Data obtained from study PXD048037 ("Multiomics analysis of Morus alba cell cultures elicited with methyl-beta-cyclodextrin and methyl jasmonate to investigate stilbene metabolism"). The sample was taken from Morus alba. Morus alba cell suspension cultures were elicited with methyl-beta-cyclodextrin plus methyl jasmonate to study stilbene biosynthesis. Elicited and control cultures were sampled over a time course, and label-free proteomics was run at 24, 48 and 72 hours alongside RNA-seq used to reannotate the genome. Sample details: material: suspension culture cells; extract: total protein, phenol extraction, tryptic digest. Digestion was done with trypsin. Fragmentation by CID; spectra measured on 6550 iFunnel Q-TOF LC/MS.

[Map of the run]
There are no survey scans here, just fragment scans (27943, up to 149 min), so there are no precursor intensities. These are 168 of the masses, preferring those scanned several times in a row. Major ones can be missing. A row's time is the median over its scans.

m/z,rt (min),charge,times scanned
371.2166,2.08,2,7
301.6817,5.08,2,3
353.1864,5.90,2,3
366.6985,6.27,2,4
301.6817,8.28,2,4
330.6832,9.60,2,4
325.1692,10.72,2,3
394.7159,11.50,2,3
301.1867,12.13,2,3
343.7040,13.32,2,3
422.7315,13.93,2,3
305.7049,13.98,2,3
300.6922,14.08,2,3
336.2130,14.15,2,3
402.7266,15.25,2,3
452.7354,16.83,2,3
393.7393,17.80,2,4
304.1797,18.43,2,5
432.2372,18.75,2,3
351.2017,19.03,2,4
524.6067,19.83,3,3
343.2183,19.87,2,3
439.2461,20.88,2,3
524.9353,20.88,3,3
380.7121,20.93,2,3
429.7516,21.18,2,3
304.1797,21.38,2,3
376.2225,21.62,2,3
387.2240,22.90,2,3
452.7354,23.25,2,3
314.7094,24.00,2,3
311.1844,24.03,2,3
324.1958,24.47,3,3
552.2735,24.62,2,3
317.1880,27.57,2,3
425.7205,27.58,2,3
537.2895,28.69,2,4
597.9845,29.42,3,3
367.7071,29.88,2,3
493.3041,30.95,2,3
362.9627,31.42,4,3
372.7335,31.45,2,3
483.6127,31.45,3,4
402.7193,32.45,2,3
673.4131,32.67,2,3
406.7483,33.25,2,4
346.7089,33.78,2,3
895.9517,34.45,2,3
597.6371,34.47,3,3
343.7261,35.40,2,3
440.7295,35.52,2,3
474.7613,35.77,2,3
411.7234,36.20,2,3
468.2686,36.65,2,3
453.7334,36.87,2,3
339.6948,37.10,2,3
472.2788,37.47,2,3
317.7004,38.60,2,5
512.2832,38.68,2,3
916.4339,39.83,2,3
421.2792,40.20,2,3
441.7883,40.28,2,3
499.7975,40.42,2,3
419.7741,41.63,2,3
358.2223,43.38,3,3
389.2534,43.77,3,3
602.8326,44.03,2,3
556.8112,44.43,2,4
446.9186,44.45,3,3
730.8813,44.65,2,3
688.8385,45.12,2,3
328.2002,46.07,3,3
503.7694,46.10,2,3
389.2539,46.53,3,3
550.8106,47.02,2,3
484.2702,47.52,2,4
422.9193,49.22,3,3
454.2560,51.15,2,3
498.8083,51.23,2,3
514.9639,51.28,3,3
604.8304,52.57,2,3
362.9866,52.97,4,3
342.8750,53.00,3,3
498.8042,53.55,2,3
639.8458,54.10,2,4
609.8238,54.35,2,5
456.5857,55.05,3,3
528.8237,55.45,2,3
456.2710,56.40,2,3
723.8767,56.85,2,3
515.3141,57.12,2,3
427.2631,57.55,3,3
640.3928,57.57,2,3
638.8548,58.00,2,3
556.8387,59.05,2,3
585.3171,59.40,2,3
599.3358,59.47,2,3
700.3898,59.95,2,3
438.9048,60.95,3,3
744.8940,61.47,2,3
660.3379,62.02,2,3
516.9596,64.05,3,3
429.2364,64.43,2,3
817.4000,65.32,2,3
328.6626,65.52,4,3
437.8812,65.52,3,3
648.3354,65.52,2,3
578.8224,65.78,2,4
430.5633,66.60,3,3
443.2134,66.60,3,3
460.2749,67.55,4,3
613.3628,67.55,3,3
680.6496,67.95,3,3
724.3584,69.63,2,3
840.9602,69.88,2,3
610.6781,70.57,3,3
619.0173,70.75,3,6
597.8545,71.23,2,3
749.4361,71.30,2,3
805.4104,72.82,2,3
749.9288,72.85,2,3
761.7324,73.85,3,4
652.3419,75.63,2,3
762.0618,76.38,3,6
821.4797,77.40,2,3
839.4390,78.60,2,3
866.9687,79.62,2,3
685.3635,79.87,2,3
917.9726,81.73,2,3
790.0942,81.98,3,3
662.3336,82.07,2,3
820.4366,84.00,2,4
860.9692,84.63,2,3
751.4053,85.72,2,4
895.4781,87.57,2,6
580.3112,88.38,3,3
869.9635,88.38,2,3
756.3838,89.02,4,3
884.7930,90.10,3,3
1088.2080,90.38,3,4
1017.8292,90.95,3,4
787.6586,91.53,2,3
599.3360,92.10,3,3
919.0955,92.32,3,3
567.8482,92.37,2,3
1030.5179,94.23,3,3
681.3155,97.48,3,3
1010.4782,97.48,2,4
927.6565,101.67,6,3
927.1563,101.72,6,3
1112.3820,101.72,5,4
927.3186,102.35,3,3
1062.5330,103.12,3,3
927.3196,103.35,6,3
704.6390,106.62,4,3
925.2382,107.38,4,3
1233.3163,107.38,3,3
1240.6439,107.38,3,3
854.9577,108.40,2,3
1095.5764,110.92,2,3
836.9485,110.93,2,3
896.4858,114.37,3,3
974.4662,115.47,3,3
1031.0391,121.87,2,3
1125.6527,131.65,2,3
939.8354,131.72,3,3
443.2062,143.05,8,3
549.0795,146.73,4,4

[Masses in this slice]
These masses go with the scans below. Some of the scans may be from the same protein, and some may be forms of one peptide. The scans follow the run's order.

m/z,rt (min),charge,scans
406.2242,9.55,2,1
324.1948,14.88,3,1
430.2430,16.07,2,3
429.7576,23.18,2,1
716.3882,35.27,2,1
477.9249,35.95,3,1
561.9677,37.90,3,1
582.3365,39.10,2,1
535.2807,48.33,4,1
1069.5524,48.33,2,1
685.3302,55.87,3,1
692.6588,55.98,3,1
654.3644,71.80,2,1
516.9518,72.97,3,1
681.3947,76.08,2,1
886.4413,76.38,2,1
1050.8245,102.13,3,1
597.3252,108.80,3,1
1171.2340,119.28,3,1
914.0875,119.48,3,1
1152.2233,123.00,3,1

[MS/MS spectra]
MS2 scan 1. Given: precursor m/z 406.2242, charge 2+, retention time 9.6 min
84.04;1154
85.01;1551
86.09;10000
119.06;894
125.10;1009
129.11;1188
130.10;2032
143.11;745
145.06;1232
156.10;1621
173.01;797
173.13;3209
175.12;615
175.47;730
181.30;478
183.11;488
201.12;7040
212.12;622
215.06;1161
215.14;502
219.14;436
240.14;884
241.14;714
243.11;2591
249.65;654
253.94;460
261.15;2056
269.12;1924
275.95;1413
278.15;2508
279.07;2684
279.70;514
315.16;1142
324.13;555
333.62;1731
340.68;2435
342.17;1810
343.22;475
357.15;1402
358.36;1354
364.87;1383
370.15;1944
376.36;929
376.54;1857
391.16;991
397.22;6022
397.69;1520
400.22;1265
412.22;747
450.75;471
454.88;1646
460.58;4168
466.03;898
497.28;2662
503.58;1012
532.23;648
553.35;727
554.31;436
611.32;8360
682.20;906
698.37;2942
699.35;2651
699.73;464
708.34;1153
Annotated peaks: y(1) +R 175.12 | y(4) +GPA 400.22 | y(5) +P 497.28 | y(6) +G 554.31 | y(7) +G 611.32 | y(8) +S 698.37 | b(2) +LS 201.12 | b(4) +GG 315.16 | b(5) +P 412.22 | b(2)-H2O 183.11 | b(3)-H2O 240.14 | a(2) 173.13 | p-H2O++ 397.22 | int. SG 145.06 | int. GGPG 269.12 | imm L/I 86.09
Peptide: LSGGPGPAR
Probability: 99%
Alternative assignments: none
Source protein: RNA and export factor-binding protein 2 (L484_001844, W9QZL4, Morus notabilis)

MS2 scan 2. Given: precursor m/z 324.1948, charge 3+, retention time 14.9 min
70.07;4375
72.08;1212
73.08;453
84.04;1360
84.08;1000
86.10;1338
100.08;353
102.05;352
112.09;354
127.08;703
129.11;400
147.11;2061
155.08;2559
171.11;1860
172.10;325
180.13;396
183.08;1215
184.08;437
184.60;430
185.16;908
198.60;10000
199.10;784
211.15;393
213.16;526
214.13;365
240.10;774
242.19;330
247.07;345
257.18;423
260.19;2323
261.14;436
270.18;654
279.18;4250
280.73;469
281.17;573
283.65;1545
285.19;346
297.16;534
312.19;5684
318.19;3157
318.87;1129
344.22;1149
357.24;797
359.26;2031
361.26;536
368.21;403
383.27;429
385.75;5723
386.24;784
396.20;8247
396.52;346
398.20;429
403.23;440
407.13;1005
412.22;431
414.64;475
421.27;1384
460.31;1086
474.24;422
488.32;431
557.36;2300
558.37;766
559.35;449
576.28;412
Annotated peaks: y(1) +K 147.11 | y(2) +L 260.19 | y(3) +V 359.26 | y(4) +T 460.31 | y(5) +P 557.36 | y(5)++ 279.18 | y(6)++ +R 357.24 | y(7)++ +G 385.75 | y(8)++ +A 421.27 | y(2)-H2O 242.19 | y(5)-H2O++ 270.18 | b(2)-H2O 183.08 | b(3)-H2O 240.10 | b(4)-H2O 396.20 | b(4)-H2O++ 198.60 | b(4)-NH3++ 199.10 | a(1) 102.05 | p-H2O+++ 318.19 | int. VL 213.16 | imm P 70.07 | imm V 72.08 | imm E-H2O 84.04 | imm K-NH3 84.08 | imm L/I 86.10 | imm R-NH3 112.09
Peptide: EAGRPTVLK
Probability: 99%
Alternative assignments: none
Source protein: ATP synthase 24 kDa subunit (L484_005188, W9QC63, Morus notabilis)

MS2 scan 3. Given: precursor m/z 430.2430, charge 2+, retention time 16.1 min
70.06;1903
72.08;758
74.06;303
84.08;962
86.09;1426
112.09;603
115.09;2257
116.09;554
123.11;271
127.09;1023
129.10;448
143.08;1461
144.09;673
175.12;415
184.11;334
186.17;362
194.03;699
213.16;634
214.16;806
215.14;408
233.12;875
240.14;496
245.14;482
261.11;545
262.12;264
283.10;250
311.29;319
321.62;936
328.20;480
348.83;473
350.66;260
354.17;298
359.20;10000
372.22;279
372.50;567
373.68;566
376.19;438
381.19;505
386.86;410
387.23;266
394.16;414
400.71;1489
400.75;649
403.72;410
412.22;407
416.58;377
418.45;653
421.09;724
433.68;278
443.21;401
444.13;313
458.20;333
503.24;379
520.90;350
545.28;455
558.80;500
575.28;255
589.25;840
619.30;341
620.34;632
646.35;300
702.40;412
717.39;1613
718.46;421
Annotated peaks: y(6) 620.34 | y(7) +P 717.39 | y(7)++ 359.20 | b(2) +AA 143.08 | b(3) +P 240.14 | b(6) +YAA 545.28 | y(1)-H2O 129.10 | a(2) 115.09 | imm P 70.06 | imm K-NH3 84.08
Peptide: AAPYAAAPK
Probability: 45%
Alternative assignments: none
Source protein: RNA and export factor-binding protein 2 (L484_001844, W9QZL4, Morus notabilis), if the peptide is right

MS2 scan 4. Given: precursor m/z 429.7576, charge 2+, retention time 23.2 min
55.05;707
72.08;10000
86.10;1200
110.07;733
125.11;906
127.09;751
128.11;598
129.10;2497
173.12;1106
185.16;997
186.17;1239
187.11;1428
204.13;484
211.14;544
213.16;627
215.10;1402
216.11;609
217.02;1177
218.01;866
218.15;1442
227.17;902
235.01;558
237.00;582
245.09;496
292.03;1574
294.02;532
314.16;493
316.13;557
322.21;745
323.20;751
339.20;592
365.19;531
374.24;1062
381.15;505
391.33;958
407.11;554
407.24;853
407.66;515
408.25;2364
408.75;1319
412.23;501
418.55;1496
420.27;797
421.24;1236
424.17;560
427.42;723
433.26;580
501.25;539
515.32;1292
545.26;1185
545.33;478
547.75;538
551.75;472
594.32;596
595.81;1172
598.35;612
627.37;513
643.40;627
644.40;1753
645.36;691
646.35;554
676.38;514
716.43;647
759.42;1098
Annotated peaks: y(3) +LNK 374.24 | y(4) +K[Carbamyl] 545.33 | y(5) +V 644.40 | y(6) +D 759.42 | b(2) +VD 215.10 | b(3) +V 314.16 | b(5) +K[Carbamyl]L 598.35 | y(1)-H2O 129.10 | y(5)-NH3 627.37 | a(2) 187.11 | p-NH3++ 421.24 | imm V 72.08 | imm L/I 86.10
Peptide: VDVK[Carbamyl]LNK
Probability: 75%
Alternative assignments: none
Source protein: 60S ribosomal protein L31 (L484_005476, W9QLF2, Morus notabilis), if the peptide is right

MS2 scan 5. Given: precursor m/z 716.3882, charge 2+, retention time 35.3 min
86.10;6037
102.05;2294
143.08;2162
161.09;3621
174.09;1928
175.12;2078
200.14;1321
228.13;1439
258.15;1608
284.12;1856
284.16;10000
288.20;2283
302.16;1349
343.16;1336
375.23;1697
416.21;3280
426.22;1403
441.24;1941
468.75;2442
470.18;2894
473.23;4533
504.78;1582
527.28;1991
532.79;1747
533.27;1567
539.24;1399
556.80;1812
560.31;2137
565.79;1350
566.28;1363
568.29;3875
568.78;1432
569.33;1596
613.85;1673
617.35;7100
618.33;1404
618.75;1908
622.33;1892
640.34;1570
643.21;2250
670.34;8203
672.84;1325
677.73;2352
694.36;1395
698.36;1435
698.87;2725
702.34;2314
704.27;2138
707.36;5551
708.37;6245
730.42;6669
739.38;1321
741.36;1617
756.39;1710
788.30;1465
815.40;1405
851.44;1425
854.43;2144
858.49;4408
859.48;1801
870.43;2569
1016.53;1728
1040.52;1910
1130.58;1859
Annotated peaks: y(1) +R 175.12 | y(2) +I 288.20 | y(3) +S 375.23 | y(5) +GQ 560.31 | y(6) +G 617.35 | y(7) +L 730.42 | y(8) +Q 858.49 | y(10) +GT 1016.53 | y(11) +N 1130.58 | y(11)++ 565.79 | y(12)++ +L 622.33 | b(3) +STL 302.16 | b(4) +N 416.21 | b(5) +G 473.23 | b(7) +TQ 702.34 | y(11)-H2O++ 556.80 | b(3)-H2O 284.16 | b(9)-H2O 854.43 | b(11)-NH3 1040.52 | a(2) 161.09 | p-H2O++ 707.36 | int. LN 228.13 | imm L/I 86.10
Peptide: STLNGTQLGGQSIR
Probability: 90%
Alternative assignments: none
Source protein: Polyadenylate-binding protein RBP45 (L484_017833, W9QQ20, Morus notabilis)

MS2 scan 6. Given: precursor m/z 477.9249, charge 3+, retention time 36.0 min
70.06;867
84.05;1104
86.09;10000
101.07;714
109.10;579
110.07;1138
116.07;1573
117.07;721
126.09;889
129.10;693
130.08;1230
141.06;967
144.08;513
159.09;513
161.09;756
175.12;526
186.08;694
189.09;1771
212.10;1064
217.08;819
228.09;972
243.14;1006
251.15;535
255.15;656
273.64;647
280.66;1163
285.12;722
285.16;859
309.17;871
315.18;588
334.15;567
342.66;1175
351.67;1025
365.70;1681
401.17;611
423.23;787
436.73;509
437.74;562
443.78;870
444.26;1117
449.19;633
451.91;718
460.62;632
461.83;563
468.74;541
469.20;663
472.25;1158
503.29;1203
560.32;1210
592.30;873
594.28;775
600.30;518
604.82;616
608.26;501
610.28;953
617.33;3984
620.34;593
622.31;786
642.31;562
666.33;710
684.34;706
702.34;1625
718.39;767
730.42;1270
The same neutral mass as scan 5, at another charge. Shared peaks include scan 5's b(7), y(1), y(5), y(6) and y(7).
Annotated peaks: y(1) +R 175.12 | y(4) +QSI 503.29 | y(5) +G 560.32 | y(5)++ 280.66 | y(6) +G 617.33 | y(6)++ 309.17 | y(7) +L 730.42 | b(2) +ST 189.09 | b(7) 702.34 | y(6)-NH3 600.30 | b(7)-H2O 684.34 | a(2) 161.09 | p-NH3+++ 472.25 | int. LNG 285.16 | imm Q-NH3 84.05 | imm L/I 86.09 | imm Q 101.07
Peptide: STLNGTQLGGQSIR
Probability: 90%
Alternative assignments: none
Source protein: Polyadenylate-binding protein RBP45 (L484_017833, W9QQ20, Morus notabilis)

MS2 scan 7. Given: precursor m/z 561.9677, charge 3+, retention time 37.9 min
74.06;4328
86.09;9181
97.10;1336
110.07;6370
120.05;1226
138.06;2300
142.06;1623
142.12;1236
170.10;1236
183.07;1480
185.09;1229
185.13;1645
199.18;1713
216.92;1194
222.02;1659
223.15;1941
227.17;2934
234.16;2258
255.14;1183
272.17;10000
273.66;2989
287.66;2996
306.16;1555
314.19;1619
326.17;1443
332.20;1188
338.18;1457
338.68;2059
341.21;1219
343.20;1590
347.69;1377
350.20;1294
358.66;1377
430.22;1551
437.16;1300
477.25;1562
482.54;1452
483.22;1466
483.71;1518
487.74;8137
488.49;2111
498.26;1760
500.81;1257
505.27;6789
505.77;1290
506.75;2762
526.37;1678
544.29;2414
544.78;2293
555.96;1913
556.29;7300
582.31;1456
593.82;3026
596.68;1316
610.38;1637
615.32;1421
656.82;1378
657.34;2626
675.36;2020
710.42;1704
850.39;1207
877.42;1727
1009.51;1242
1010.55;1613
Annotated peaks: y(2) +PR 272.17 | y(4) +PE 498.26 | y(6) +LV 710.42 | y(9) +PSD 1009.51 | y(9)++ 505.27 | b(5)++ 287.66 | b(6) +T 675.36 | b(6)++ 338.18 | b(8)++ +PS 430.22 | b(9)++ +D 487.74 | b(10)++ +L 544.29 | b(11)++ +V 593.82 | y(11)-H2O++ 615.32 | b(3)-H2O 332.20 | b(6)-H2O 657.34 | a(2) 223.15 | p-H2O+++ 555.96 | p-NH3+++ 556.29 | imm T 74.06 | imm L/I 86.09 | imm H 110.07
Peptide: HIVSHTPSDLVPEPR
Probability: 98%
Alternative assignments: none
Source protein: Heterodimeric geranylgeranyl pyrophosphate synthase small subunit (L484_001146, W9RIP4, Morus notabilis)

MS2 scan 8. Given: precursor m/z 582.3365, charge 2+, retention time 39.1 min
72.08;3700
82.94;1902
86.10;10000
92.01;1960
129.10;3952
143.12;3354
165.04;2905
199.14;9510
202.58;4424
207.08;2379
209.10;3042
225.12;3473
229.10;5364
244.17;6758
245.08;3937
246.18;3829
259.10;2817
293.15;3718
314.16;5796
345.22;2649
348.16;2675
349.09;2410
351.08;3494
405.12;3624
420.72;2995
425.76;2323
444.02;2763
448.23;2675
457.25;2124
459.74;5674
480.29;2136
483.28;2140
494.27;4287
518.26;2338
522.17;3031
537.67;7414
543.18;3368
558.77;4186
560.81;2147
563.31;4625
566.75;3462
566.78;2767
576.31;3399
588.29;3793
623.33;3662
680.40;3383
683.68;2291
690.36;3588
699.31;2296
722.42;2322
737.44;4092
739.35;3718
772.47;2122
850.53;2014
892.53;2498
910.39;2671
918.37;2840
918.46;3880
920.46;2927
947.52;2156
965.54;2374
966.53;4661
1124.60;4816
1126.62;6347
Annotated peaks: y(2) +PK 244.17 | y(4) +HV 480.29 | y(6) +VT 680.40 | y(7) +G 737.44 | y(8) +L 850.53 | y(8)++ 425.76 | y(9) +D 965.54 | y(9)++ 483.28 | b(2) +VV 199.14 | y(9)-H2O 947.52 | imm V 72.08 | imm L/I 86.10
Peptide: VVDLGVTHVPK
Probability: 90%
Alternative assignments: none
Source protein: PPPDE domain-containing protein (L484_015213, W9S355, Morus notabilis)

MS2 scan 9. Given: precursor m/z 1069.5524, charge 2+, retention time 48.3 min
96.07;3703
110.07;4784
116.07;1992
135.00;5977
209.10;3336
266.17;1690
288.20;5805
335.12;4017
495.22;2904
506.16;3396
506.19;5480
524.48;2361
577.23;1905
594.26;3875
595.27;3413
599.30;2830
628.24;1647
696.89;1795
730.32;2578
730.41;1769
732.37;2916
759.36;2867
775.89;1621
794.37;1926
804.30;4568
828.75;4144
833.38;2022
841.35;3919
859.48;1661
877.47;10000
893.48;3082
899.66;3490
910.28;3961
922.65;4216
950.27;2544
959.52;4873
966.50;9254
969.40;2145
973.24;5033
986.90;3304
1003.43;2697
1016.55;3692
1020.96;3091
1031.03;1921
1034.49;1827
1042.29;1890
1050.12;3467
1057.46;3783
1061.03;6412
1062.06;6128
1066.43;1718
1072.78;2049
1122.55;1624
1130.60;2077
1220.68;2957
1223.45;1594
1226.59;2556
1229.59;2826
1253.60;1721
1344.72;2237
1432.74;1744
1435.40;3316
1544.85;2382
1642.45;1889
Compared with scan 5, this peptide measures about 706.33 Da heavier. The peaks in common include that scan's y(2), y(7), y(10) and y(11). Moved by the same mass: that scan's b(4) to 1122.55 (b(11) here).
Annotated peaks: y(2) +IR 288.20 | y(7) 730.41 | y(9) +TQ 959.52 | y(10) +G 1016.55 | y(11) +N 1130.60 | y(13) +TL 1344.72 | y(15) +LS 1544.85 | b(6) 594.26 | b(8) +LS 794.37 | b(11) +TLN 1122.55 | b(5)-NH3 506.19 | b(6)-NH3 577.23 | p-NH3++ 1061.03 | imm H 110.07
Peptide: ANAEHALSTLNGTQLGGQSIR
Probability: 90%
Alternative assignments: none
Source protein: Polyadenylate-binding protein RBP45 (L484_017833, W9QQ20, Morus notabilis)

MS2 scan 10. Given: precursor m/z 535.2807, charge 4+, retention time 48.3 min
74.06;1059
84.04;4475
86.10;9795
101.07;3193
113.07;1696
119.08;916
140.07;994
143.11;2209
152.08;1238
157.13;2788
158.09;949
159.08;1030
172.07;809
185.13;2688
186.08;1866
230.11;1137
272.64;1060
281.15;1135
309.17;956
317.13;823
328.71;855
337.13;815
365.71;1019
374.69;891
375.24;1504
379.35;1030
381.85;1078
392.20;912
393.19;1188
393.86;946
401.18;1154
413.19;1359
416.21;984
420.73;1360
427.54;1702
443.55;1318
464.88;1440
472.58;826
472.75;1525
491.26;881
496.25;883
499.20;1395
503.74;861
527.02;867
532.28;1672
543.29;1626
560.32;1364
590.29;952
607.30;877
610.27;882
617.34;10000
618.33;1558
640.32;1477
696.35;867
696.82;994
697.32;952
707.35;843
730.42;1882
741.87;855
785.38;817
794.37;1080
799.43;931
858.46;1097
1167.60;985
Relative to scan 5, this peptide measures about 706.33 Da heavier. Shared peaks include that scan's y(3), y(5), y(6) and y(7).
Annotated peaks: y(3) +SIR 375.24 | y(5) +GQ 560.32 | y(6) +G 617.34 | y(6)++ 309.17 | y(7) +L 730.42 | y(8) +Q 858.46 | b(7) 707.35 | b(8) +S 794.37 | b(12)++ 590.29 | y(5)-NH3 543.29 | y(8)-H2O++ 420.73 | y(16)-H2O++ 799.43 | b(10)-NH3++ 496.25 | a(2) 158.09 | int. NGTQ 401.18 | imm E-H2O 84.04 | imm L/I 86.10
Peptide: ANAEHALSTLNGTQLGGQSIR
Probability: 90%
Alternative assignments: none
Source protein: Polyadenylate-binding protein RBP45 (L484_017833, W9QQ20, Morus notabilis)

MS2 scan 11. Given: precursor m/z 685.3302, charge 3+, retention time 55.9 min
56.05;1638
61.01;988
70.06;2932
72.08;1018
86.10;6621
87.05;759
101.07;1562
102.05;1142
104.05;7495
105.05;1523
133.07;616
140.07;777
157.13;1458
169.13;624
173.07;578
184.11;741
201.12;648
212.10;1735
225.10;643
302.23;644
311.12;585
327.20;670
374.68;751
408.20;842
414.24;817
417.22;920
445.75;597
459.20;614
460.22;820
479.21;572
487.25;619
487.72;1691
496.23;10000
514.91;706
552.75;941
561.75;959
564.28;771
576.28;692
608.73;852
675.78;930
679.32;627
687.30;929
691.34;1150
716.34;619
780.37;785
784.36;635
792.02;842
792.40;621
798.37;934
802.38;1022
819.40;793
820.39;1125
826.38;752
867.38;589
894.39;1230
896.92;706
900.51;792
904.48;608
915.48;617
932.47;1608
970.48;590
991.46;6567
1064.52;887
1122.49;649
Annotated peaks: y(4) 564.28 | y(5) +D 679.32 | y(6) +T 780.37 | y(7) +N 894.39 | y(8) +P 991.46 | y(8)++ 496.23 | y(9) +M 1122.49 | y(9)++ 561.75 | b(4) 414.24 | b(6) +YN 691.34 | b(8) +GA 819.40 | b(9) +L 932.47 | y(8)-NH3++ 487.72 | y(9)-H2O++ 552.75 | b(8)-NH3 802.38 | a(9) 904.48 | int. PN-CO 184.11 | int. PN 212.10 | imm P 70.06 | imm L/I 86.10 | imm N 87.05 | imm Q 101.07 | imm M 104.05 | imm M M+1 105.05
Peptide: ALQTYNGALMPNTDQNFR
Probability: 99%
Alternative assignments: none
Source protein: Polyadenylate-binding protein RBP45 (L484_017833, W9QQ20, Morus notabilis)

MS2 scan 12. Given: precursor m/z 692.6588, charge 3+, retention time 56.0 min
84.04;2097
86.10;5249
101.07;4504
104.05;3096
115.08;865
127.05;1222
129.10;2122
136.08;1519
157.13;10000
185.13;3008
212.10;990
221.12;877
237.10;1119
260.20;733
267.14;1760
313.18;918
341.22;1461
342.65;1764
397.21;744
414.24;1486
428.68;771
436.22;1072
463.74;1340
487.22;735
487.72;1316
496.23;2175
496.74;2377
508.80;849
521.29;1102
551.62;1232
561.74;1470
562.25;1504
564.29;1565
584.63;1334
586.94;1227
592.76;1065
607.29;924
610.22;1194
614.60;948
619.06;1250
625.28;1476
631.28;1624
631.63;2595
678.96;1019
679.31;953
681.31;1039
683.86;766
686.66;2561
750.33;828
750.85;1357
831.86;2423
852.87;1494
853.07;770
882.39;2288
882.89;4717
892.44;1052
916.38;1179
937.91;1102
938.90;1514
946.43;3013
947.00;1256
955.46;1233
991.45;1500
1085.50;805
Annotated peaks: no assignments
Peptide: no confident match

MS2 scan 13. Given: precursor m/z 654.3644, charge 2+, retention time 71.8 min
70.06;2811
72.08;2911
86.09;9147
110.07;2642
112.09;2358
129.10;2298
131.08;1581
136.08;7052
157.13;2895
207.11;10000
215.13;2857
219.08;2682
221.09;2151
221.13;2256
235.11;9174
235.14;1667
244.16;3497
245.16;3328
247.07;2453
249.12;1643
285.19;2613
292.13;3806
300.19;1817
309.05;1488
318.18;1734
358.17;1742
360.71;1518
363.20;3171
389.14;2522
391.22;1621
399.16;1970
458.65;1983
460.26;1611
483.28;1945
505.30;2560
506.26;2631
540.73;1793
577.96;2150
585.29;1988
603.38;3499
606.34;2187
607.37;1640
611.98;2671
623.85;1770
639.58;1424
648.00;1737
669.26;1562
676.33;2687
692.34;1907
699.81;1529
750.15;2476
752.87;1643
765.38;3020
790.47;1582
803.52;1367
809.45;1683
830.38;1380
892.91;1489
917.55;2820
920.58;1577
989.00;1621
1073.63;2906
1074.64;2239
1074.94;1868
Annotated peaks: y(2) +PK 244.16 | y(5) +VLF 603.38 | y(8) +NSI 917.55 | y(10) +GV 1073.63 | b(2) +AY 235.11 | b(3) +G 292.13 | y(1)-H2O 129.10 | a(2) 207.11 | int. SIV 300.19 | int. GVNS 358.17 | imm P 70.06 | imm V 72.08 | imm L/I 86.09 | imm Y 136.08
Peptide: AYGVNSIVLFPK
Probability: 85%
Alternative assignments: none
Source protein: Delta-aminolevulinic acid dehydratase (L484_013359, W9QZ73, Morus notabilis)

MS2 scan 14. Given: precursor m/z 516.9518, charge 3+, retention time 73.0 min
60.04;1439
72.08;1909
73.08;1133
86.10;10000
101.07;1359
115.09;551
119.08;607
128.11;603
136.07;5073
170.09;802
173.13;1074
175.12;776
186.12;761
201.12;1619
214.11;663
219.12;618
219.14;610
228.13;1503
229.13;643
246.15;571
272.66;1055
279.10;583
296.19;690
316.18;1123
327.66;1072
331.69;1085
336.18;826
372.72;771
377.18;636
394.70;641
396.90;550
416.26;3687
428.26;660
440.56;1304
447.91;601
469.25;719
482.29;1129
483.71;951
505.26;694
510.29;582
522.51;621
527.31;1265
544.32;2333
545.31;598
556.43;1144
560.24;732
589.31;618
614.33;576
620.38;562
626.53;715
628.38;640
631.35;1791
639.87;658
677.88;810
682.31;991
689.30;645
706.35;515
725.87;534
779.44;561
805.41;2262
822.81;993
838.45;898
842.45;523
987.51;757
Annotated peaks: y(1) +R 175.12 | y(4) +GLA 416.26 | y(5) +Q 544.32 | y(5)++ 272.66 | y(6) +S 631.35 | y(6)++ 316.18 | y(7)++ +L 372.72 | b(2) +VT 201.12 | b(4) +LN 428.26 | b(5) +V 527.31 | b(7) +YD 805.41 | y(2)-NH3 229.13 | y(6)-NH3 614.33 | y(8)-NH3 842.45 | b(3)-H2O 296.19 | b(5)-NH3 510.29 | b(9)-H2O 987.51 | a(2) 173.13 | int. LN 228.13 | imm S 60.04 | imm V 72.08 | imm L/I 86.10 | imm Y 136.07
Peptide: VTLNVYDLSQGLAR
Probability: 99%
Alternative assignments: none
Source protein: PPPDE domain-containing protein (L484_015213, W9S355, Morus notabilis)

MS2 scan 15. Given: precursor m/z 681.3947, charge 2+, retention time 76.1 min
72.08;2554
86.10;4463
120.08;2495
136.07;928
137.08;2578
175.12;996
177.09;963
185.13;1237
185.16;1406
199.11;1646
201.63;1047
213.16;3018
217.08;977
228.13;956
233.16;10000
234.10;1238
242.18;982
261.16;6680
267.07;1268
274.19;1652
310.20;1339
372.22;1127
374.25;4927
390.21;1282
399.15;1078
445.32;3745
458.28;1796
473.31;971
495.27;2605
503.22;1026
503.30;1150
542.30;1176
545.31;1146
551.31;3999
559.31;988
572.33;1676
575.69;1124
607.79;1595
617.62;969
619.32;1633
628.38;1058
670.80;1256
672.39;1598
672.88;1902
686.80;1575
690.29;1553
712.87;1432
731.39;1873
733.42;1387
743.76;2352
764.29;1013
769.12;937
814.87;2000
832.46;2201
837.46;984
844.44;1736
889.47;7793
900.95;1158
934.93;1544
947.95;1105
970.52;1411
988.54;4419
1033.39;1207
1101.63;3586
Annotated peaks: y(1) +R 175.12 | y(4) +NTL 503.30 | y(6) +LD 731.39 | y(7) +T 832.46 | y(8) +G 889.47 | y(9) +V 988.54 | y(10) +L 1101.63 | y(10)++ 551.31 | b(2) +FI 261.16 | b(3) +L 374.25 | b(4) +V 473.31 | y(9)-H2O 970.52 | a(2) 233.16 | a(4) 445.32 | p-H2O++ 672.39 | p-NH3++ 672.88 | imm V 72.08 | imm L/I 86.10 | imm F 120.08
Peptide: FILVGTLDNTLR
Probability: 99%
Alternative assignments: none
Source protein: WD repeat-containing protein 5 (L484_016094, W9RYJ3, Morus notabilis)

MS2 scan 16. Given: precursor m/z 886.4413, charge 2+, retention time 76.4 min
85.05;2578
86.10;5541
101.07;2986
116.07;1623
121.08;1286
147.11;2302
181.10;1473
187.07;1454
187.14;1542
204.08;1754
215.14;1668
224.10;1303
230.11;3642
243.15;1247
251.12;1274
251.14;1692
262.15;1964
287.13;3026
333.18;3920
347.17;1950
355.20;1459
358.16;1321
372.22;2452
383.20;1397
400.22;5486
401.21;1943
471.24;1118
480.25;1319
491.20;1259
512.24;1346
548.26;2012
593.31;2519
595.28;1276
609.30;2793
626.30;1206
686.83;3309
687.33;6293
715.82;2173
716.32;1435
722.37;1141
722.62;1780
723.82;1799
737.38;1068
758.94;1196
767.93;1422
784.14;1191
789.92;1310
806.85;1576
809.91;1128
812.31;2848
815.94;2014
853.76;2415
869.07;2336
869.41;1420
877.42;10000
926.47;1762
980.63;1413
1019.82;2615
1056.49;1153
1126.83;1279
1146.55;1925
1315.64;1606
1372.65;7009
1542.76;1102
Annotated peaks: y(2) +SR 262.15 | y(3) +A 333.18 | y(4) +F 480.25 | y(5) +E 609.30 | y(6) +I 722.37 | y(8) +GF 926.47 | y(10) +GY 1146.55 | y(12) +PE 1372.65 | y(12)++ 686.83 | y(14) +GL 1542.76 | b(2) +QT 230.11 | b(3) +G 287.13 | b(4) +L 400.22 | b(4)-NH3 383.20 | a(1) 101.07 | p-H2O++ 877.42 | imm L/I 86.10
Peptide: QTGLPEGYGFIEFASR
Probability: 98%
Alternative assignments: none
Source protein: Polyadenylate-binding protein RBP45 (L484_017833, W9QQ20, Morus notabilis)

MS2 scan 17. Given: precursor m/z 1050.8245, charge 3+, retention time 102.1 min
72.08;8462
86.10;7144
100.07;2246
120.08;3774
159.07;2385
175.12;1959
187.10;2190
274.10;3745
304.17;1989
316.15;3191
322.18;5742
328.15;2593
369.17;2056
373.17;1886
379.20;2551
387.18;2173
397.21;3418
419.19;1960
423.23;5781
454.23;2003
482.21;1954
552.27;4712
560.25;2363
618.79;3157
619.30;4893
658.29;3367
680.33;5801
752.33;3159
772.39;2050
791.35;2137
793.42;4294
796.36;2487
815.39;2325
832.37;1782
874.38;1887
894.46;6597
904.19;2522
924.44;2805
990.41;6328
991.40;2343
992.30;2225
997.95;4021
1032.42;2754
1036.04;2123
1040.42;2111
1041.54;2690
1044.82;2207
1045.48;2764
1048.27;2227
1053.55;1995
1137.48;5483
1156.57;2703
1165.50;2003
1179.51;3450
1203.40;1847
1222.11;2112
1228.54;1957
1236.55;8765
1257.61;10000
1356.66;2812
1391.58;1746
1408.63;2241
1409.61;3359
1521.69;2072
Annotated peaks: y(1) +R 175.12 | y(2) +F 322.18 | y(3) +T 423.23 | y(4) +E 552.27 | y(5) +Q 680.33 | y(6) +L 793.42 | y(6)++ 397.21 | y(7) +T 894.46 | y(8) +F 1041.54 | y(9) +D 1156.57 | y(10) +T 1257.61 | y(11) +V 1356.66 | y(14)++ +SAD 815.39 | b(9) 990.41 | b(10) +F 1137.48 | b(11) +V 1236.55 | b(14) +GDL 1521.69 | b(19)++ 997.95 | b(22)++ +DFT 1179.51 | b(13)-NH3 1391.58 | b(15)-NH3++ 796.36 | p-H2O+++ 1044.82 | int. SA 159.07 | int. SAD 274.10 | int. DLS 316.15 | int. GDLS 373.17 | int. FVGD 419.19 | imm V 72.08 | imm L/I 86.10 | imm F 120.08
Peptide: [Gln->pyro-Glu]-QEDGPEHTIFVGDLSADVTDFTLQETFR
Probability: 99%
Alternative assignments: none
Source protein: Polyadenylate-binding protein RBP45 (L484_017833, W9QQ20, Morus notabilis)

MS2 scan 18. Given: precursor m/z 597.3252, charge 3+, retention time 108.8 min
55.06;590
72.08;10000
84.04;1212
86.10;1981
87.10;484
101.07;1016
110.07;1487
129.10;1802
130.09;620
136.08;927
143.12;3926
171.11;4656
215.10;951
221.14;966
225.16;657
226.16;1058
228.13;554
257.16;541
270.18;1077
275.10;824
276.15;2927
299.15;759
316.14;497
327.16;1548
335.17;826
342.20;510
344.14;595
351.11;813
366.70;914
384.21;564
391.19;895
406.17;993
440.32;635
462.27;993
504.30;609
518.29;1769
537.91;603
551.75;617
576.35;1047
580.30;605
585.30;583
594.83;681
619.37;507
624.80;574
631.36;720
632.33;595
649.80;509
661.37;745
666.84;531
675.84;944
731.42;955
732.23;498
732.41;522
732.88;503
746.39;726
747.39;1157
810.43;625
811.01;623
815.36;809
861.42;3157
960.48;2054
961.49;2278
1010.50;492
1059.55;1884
Annotated peaks: y(2) +EK 276.15 | y(4) +LE 518.29 | y(5) +I 631.36 | y(6) +D 746.39 | y(7) +D 861.42 | y(8) +V 960.48 | y(9) +V 1059.55 | y(11)++ +YQ 675.84 | y(14)++ +GVL 810.43 | b(2) +AV 171.11 | b(3) +G 228.13 | b(7) 731.42 | y(1)-H2O 129.10 | y(1)-NH3 130.09 | y(10)-H2O++ 585.30 | y(11)-H2O++ 666.84 | a(2) 143.12 | int. VD 215.10 | int. DIL 342.20 | int. DDI 344.14 | imm V 72.08 | imm E-H2O 84.04 | imm L/I 86.10 | imm Q 101.07 | imm Y 136.08 | imm L/I M+1 87.10 | y(8) M+1 961.49
Peptide: AVGVLYQVVDDILEEK
Probability: 99%
Alternative assignments: none
Source protein: Heterodimeric geranylgeranyl pyrophosphate synthase small subunit (L484_001146, W9RIP4, Morus notabilis)

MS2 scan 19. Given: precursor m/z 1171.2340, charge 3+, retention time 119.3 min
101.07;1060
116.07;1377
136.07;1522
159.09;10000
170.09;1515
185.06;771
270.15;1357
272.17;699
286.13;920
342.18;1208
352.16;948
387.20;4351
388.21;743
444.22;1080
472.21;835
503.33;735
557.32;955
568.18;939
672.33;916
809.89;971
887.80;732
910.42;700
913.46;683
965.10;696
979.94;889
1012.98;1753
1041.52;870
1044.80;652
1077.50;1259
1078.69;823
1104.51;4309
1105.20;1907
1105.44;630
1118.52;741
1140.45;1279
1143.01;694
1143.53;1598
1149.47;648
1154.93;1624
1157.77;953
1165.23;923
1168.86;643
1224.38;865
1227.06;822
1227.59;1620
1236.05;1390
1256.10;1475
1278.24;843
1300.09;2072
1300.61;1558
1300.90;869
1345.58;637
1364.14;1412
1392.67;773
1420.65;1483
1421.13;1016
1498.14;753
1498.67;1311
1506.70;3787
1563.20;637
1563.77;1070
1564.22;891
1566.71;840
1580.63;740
Annotated peaks: y(13) 1392.67 | y(15)++ +LI 809.89 | y(18)++ +ENY 1012.98 | y(19)++ +E 1077.50 | y(20)++ +M 1143.01 | y(21)++ +W 1236.05 | y(22)++ +Q 1300.09 | y(23)++ +Q 1364.14 | y(24)++ +L 1420.65 | y(26)++ +GD 1506.70 | y(27)++ +I 1563.20 | y(28)+++ +W 1104.51 | b(3) +SLW 387.20 | b(6) +IGD 672.33 | b(8) +LQ 913.46 | b(9) +Q 1041.52 | b(10) +W 1227.59 | y(21)-H2O++ 1227.06 | y(26)-NH3++ 1498.14 | p-H2O+++ 1165.23 | int. WIGD 472.21 | imm Q 101.07 | imm Y 136.07 | imm W 159.09
Peptide: SLWIGDLQQWMEENYLISC[Carbamidomethyl]FAHTGEALTAK
Probability: 90%
Alternative assignments: none
Source protein: Polyadenylate-binding protein RBP45 (L484_017833, W9QQ20, Morus notabilis)

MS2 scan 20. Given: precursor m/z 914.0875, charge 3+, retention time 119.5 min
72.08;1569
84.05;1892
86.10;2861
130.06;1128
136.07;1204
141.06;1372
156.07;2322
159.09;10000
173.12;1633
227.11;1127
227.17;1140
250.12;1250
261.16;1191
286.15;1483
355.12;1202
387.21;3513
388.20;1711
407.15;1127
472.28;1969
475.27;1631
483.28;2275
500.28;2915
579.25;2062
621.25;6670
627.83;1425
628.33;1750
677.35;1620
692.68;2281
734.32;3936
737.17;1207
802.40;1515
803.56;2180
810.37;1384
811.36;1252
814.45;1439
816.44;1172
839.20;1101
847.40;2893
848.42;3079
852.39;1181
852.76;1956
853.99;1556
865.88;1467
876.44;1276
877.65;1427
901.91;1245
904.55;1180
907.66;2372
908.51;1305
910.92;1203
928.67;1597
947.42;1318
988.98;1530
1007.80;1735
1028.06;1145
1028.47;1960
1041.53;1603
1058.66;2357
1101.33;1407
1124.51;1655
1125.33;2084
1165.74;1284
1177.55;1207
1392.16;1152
Annotated peaks: y(1) +H 156.07 | y(2) +A 227.11 | y(5) +SC[Carbamidomethyl]F 621.25 | y(6) +I 734.32 | y(7) +L 847.40 | y(9) +NY 1124.51 | y(19)++ 1177.55 | b(3) +SLW 387.21 | b(4) +I 500.28 | b(9) 1041.53 | a(2) 173.12 | imm L/I 86.10 | imm W 159.09
Peptide: SLWIGDLQQWMEENYLISC[Carbamidomethyl]FAH
Probability: 90%
Alternative assignments: none
Source protein: Polyadenylate-binding protein RBP45 (L484_017833, W9QQ20, Morus notabilis)

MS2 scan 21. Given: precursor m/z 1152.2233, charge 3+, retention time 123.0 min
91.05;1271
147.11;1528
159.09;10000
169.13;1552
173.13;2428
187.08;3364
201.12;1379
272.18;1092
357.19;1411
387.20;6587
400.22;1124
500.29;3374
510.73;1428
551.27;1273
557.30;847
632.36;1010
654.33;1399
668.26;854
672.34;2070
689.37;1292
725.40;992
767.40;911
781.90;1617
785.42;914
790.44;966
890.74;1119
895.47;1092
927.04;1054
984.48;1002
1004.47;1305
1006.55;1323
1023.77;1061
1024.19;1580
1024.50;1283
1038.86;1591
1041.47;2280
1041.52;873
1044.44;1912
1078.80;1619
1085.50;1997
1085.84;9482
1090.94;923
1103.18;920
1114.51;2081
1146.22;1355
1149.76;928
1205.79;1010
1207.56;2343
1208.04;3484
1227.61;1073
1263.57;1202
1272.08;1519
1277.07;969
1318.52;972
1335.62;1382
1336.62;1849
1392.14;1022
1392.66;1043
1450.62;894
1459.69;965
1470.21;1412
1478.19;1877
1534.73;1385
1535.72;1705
Relative to scan 19, the neutral mass is about 57.03 Da lighter. Recurring here: scan 19's b(3), b(6), b(9) and b(10). Shifted by that mass, divided by the ion's charge: scan 19's y(13) to 1335.62, y(18)++ to 984.48, y(20)++ to 1114.51, y(21)++ to 1207.56, y(24)++ to 1392.14.
Annotated peaks: y(1) +K 147.11 | y(6) 632.36 | y(7) +G 689.37 | y(8) +T 790.44 | y(13) 1335.62 | y(18)++ 984.48 | y(20)++ +ME 1114.51 | y(21)++ +W 1207.56 | y(24)++ +LQQ 1392.14 | y(26)++ +GD 1478.19 | y(27)++ +I 1534.73 | b(2) +SL 201.12 | b(3) +W 387.20 | b(4) +I 500.29 | b(5) +G 557.30 | b(6) +D 672.34 | b(7) +L 785.42 | b(9) +QQ 1041.52 | b(10) +W 1227.61 | b(6)-H2O 654.33 | b(7)-H2O 767.40 | b(8)-H2O 895.47 | b(9)-NH3 1024.50 | a(2) 173.13 | p-H2O+++ 1146.22 | int. WIG 357.19 | imm W 159.09 | y(13) M+1 1336.62
Peptide: SLWIGDLQQWMEENYLISCFAHTGEALTAK
Probability: 90%
Alternative assignments: none
Source protein: Polyadenylate-binding protein RBP45 (L484_017833, W9QQ20, Morus notabilis)

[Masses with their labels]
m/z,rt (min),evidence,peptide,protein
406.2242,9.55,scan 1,LSGGPGPAR,RNA and export factor-binding protein 2 (W9QZL4)
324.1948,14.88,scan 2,EAGRPTVLK,ATP synthase 24 kDa subunit (W9QC63)
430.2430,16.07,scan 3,AAPYAAAPK (only a guess),"RNA and export factor-binding protein 2 (W9QZL4), if the peptide is right"
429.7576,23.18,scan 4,VDVK[Carbamyl]LNK (uncertain),"60S ribosomal protein L31 (W9QLF2), if the peptide is right"
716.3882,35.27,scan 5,STLNGTQLGGQSIR,Polyadenylate-binding protein RBP45 (W9QQ20)
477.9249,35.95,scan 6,STLNGTQLGGQSIR,Polyadenylate-binding protein RBP45 (W9QQ20)
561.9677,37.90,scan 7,HIVSHTPSDLVPEPR,Heterodimeric geranylgeranyl pyrophosphate synthase small subunit (W9RIP4)
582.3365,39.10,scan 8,VVDLGVTHVPK,PPPDE domain-containing protein (W9S355)
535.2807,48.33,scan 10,ANAEHALSTLNGTQLGGQSIR,Polyadenylate-binding protein RBP45 (W9QQ20)
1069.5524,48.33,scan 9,ANAEHALSTLNGTQLGGQSIR,Polyadenylate-binding protein RBP45 (W9QQ20)
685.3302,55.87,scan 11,ALQTYNGALMPNTDQNFR,Polyadenylate-binding protein RBP45 (W9QQ20)
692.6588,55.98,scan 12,unassigned,-
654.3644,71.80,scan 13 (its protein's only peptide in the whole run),AYGVNSIVLFPK,Delta-aminolevulinic acid dehydratase (W9QZ73) (rests on one peptide)
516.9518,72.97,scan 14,VTLNVYDLSQGLAR,PPPDE domain-containing protein (W9S355)
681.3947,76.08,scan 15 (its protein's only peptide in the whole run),FILVGTLDNTLR,WD repeat-containing protein 5 (W9RYJ3) (rests on one peptide)
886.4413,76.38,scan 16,QTGLPEGYGFIEFASR,Polyadenylate-binding protein RBP45 (W9QQ20)
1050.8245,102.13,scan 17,[Gln->pyro-Glu]-QEDGPEHTIFVGDLSADVTDFTLQETFR,Polyadenylate-binding protein RBP45 (W9QQ20)
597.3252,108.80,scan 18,AVGVLYQVVDDILEEK,Heterodimeric geranylgeranyl pyrophosphate synthase small subunit (W9RIP4)
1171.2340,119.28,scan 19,SLWIGDLQQWMEENYLISC[Carbamidomethyl]FAHTGEALTAK,Polyadenylate-binding protein RBP45 (W9QQ20)
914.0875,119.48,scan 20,SLWIGDLQQWMEENYLISC[Carbamidomethyl]FAH,Polyadenylate-binding protein RBP45 (W9QQ20)
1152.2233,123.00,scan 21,SLWIGDLQQWMEENYLISCFAHTGEALTAK,Polyadenylate-binding protein RBP45 (W9QQ20)

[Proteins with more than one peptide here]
- Scans 5, 6, 9, 10, 11, 16, 17, 19, 20 and 21: 7 peptides of Polyadenylate-binding protein RBP45 (L484_017833, W9QQ20, Morus notabilis). These scans cover residues 74-103, 109-124, 130-147, 160-187 and 320-340 of its 543 residues.
- Scans 7 and 18: 2 peptides of Heterodimeric geranylgeranyl pyrophosphate synthase small subunit (L484_001146, W9RIP4, Morus notabilis). These scans cover residues 162-176 and 247-262 of its 338 residues.
- Scans 8 and 14: 2 peptides of PPPDE domain-containing protein (L484_015213, W9S355, Morus notabilis). These scans cover residues 8-21 and 69-79 of its 276 residues.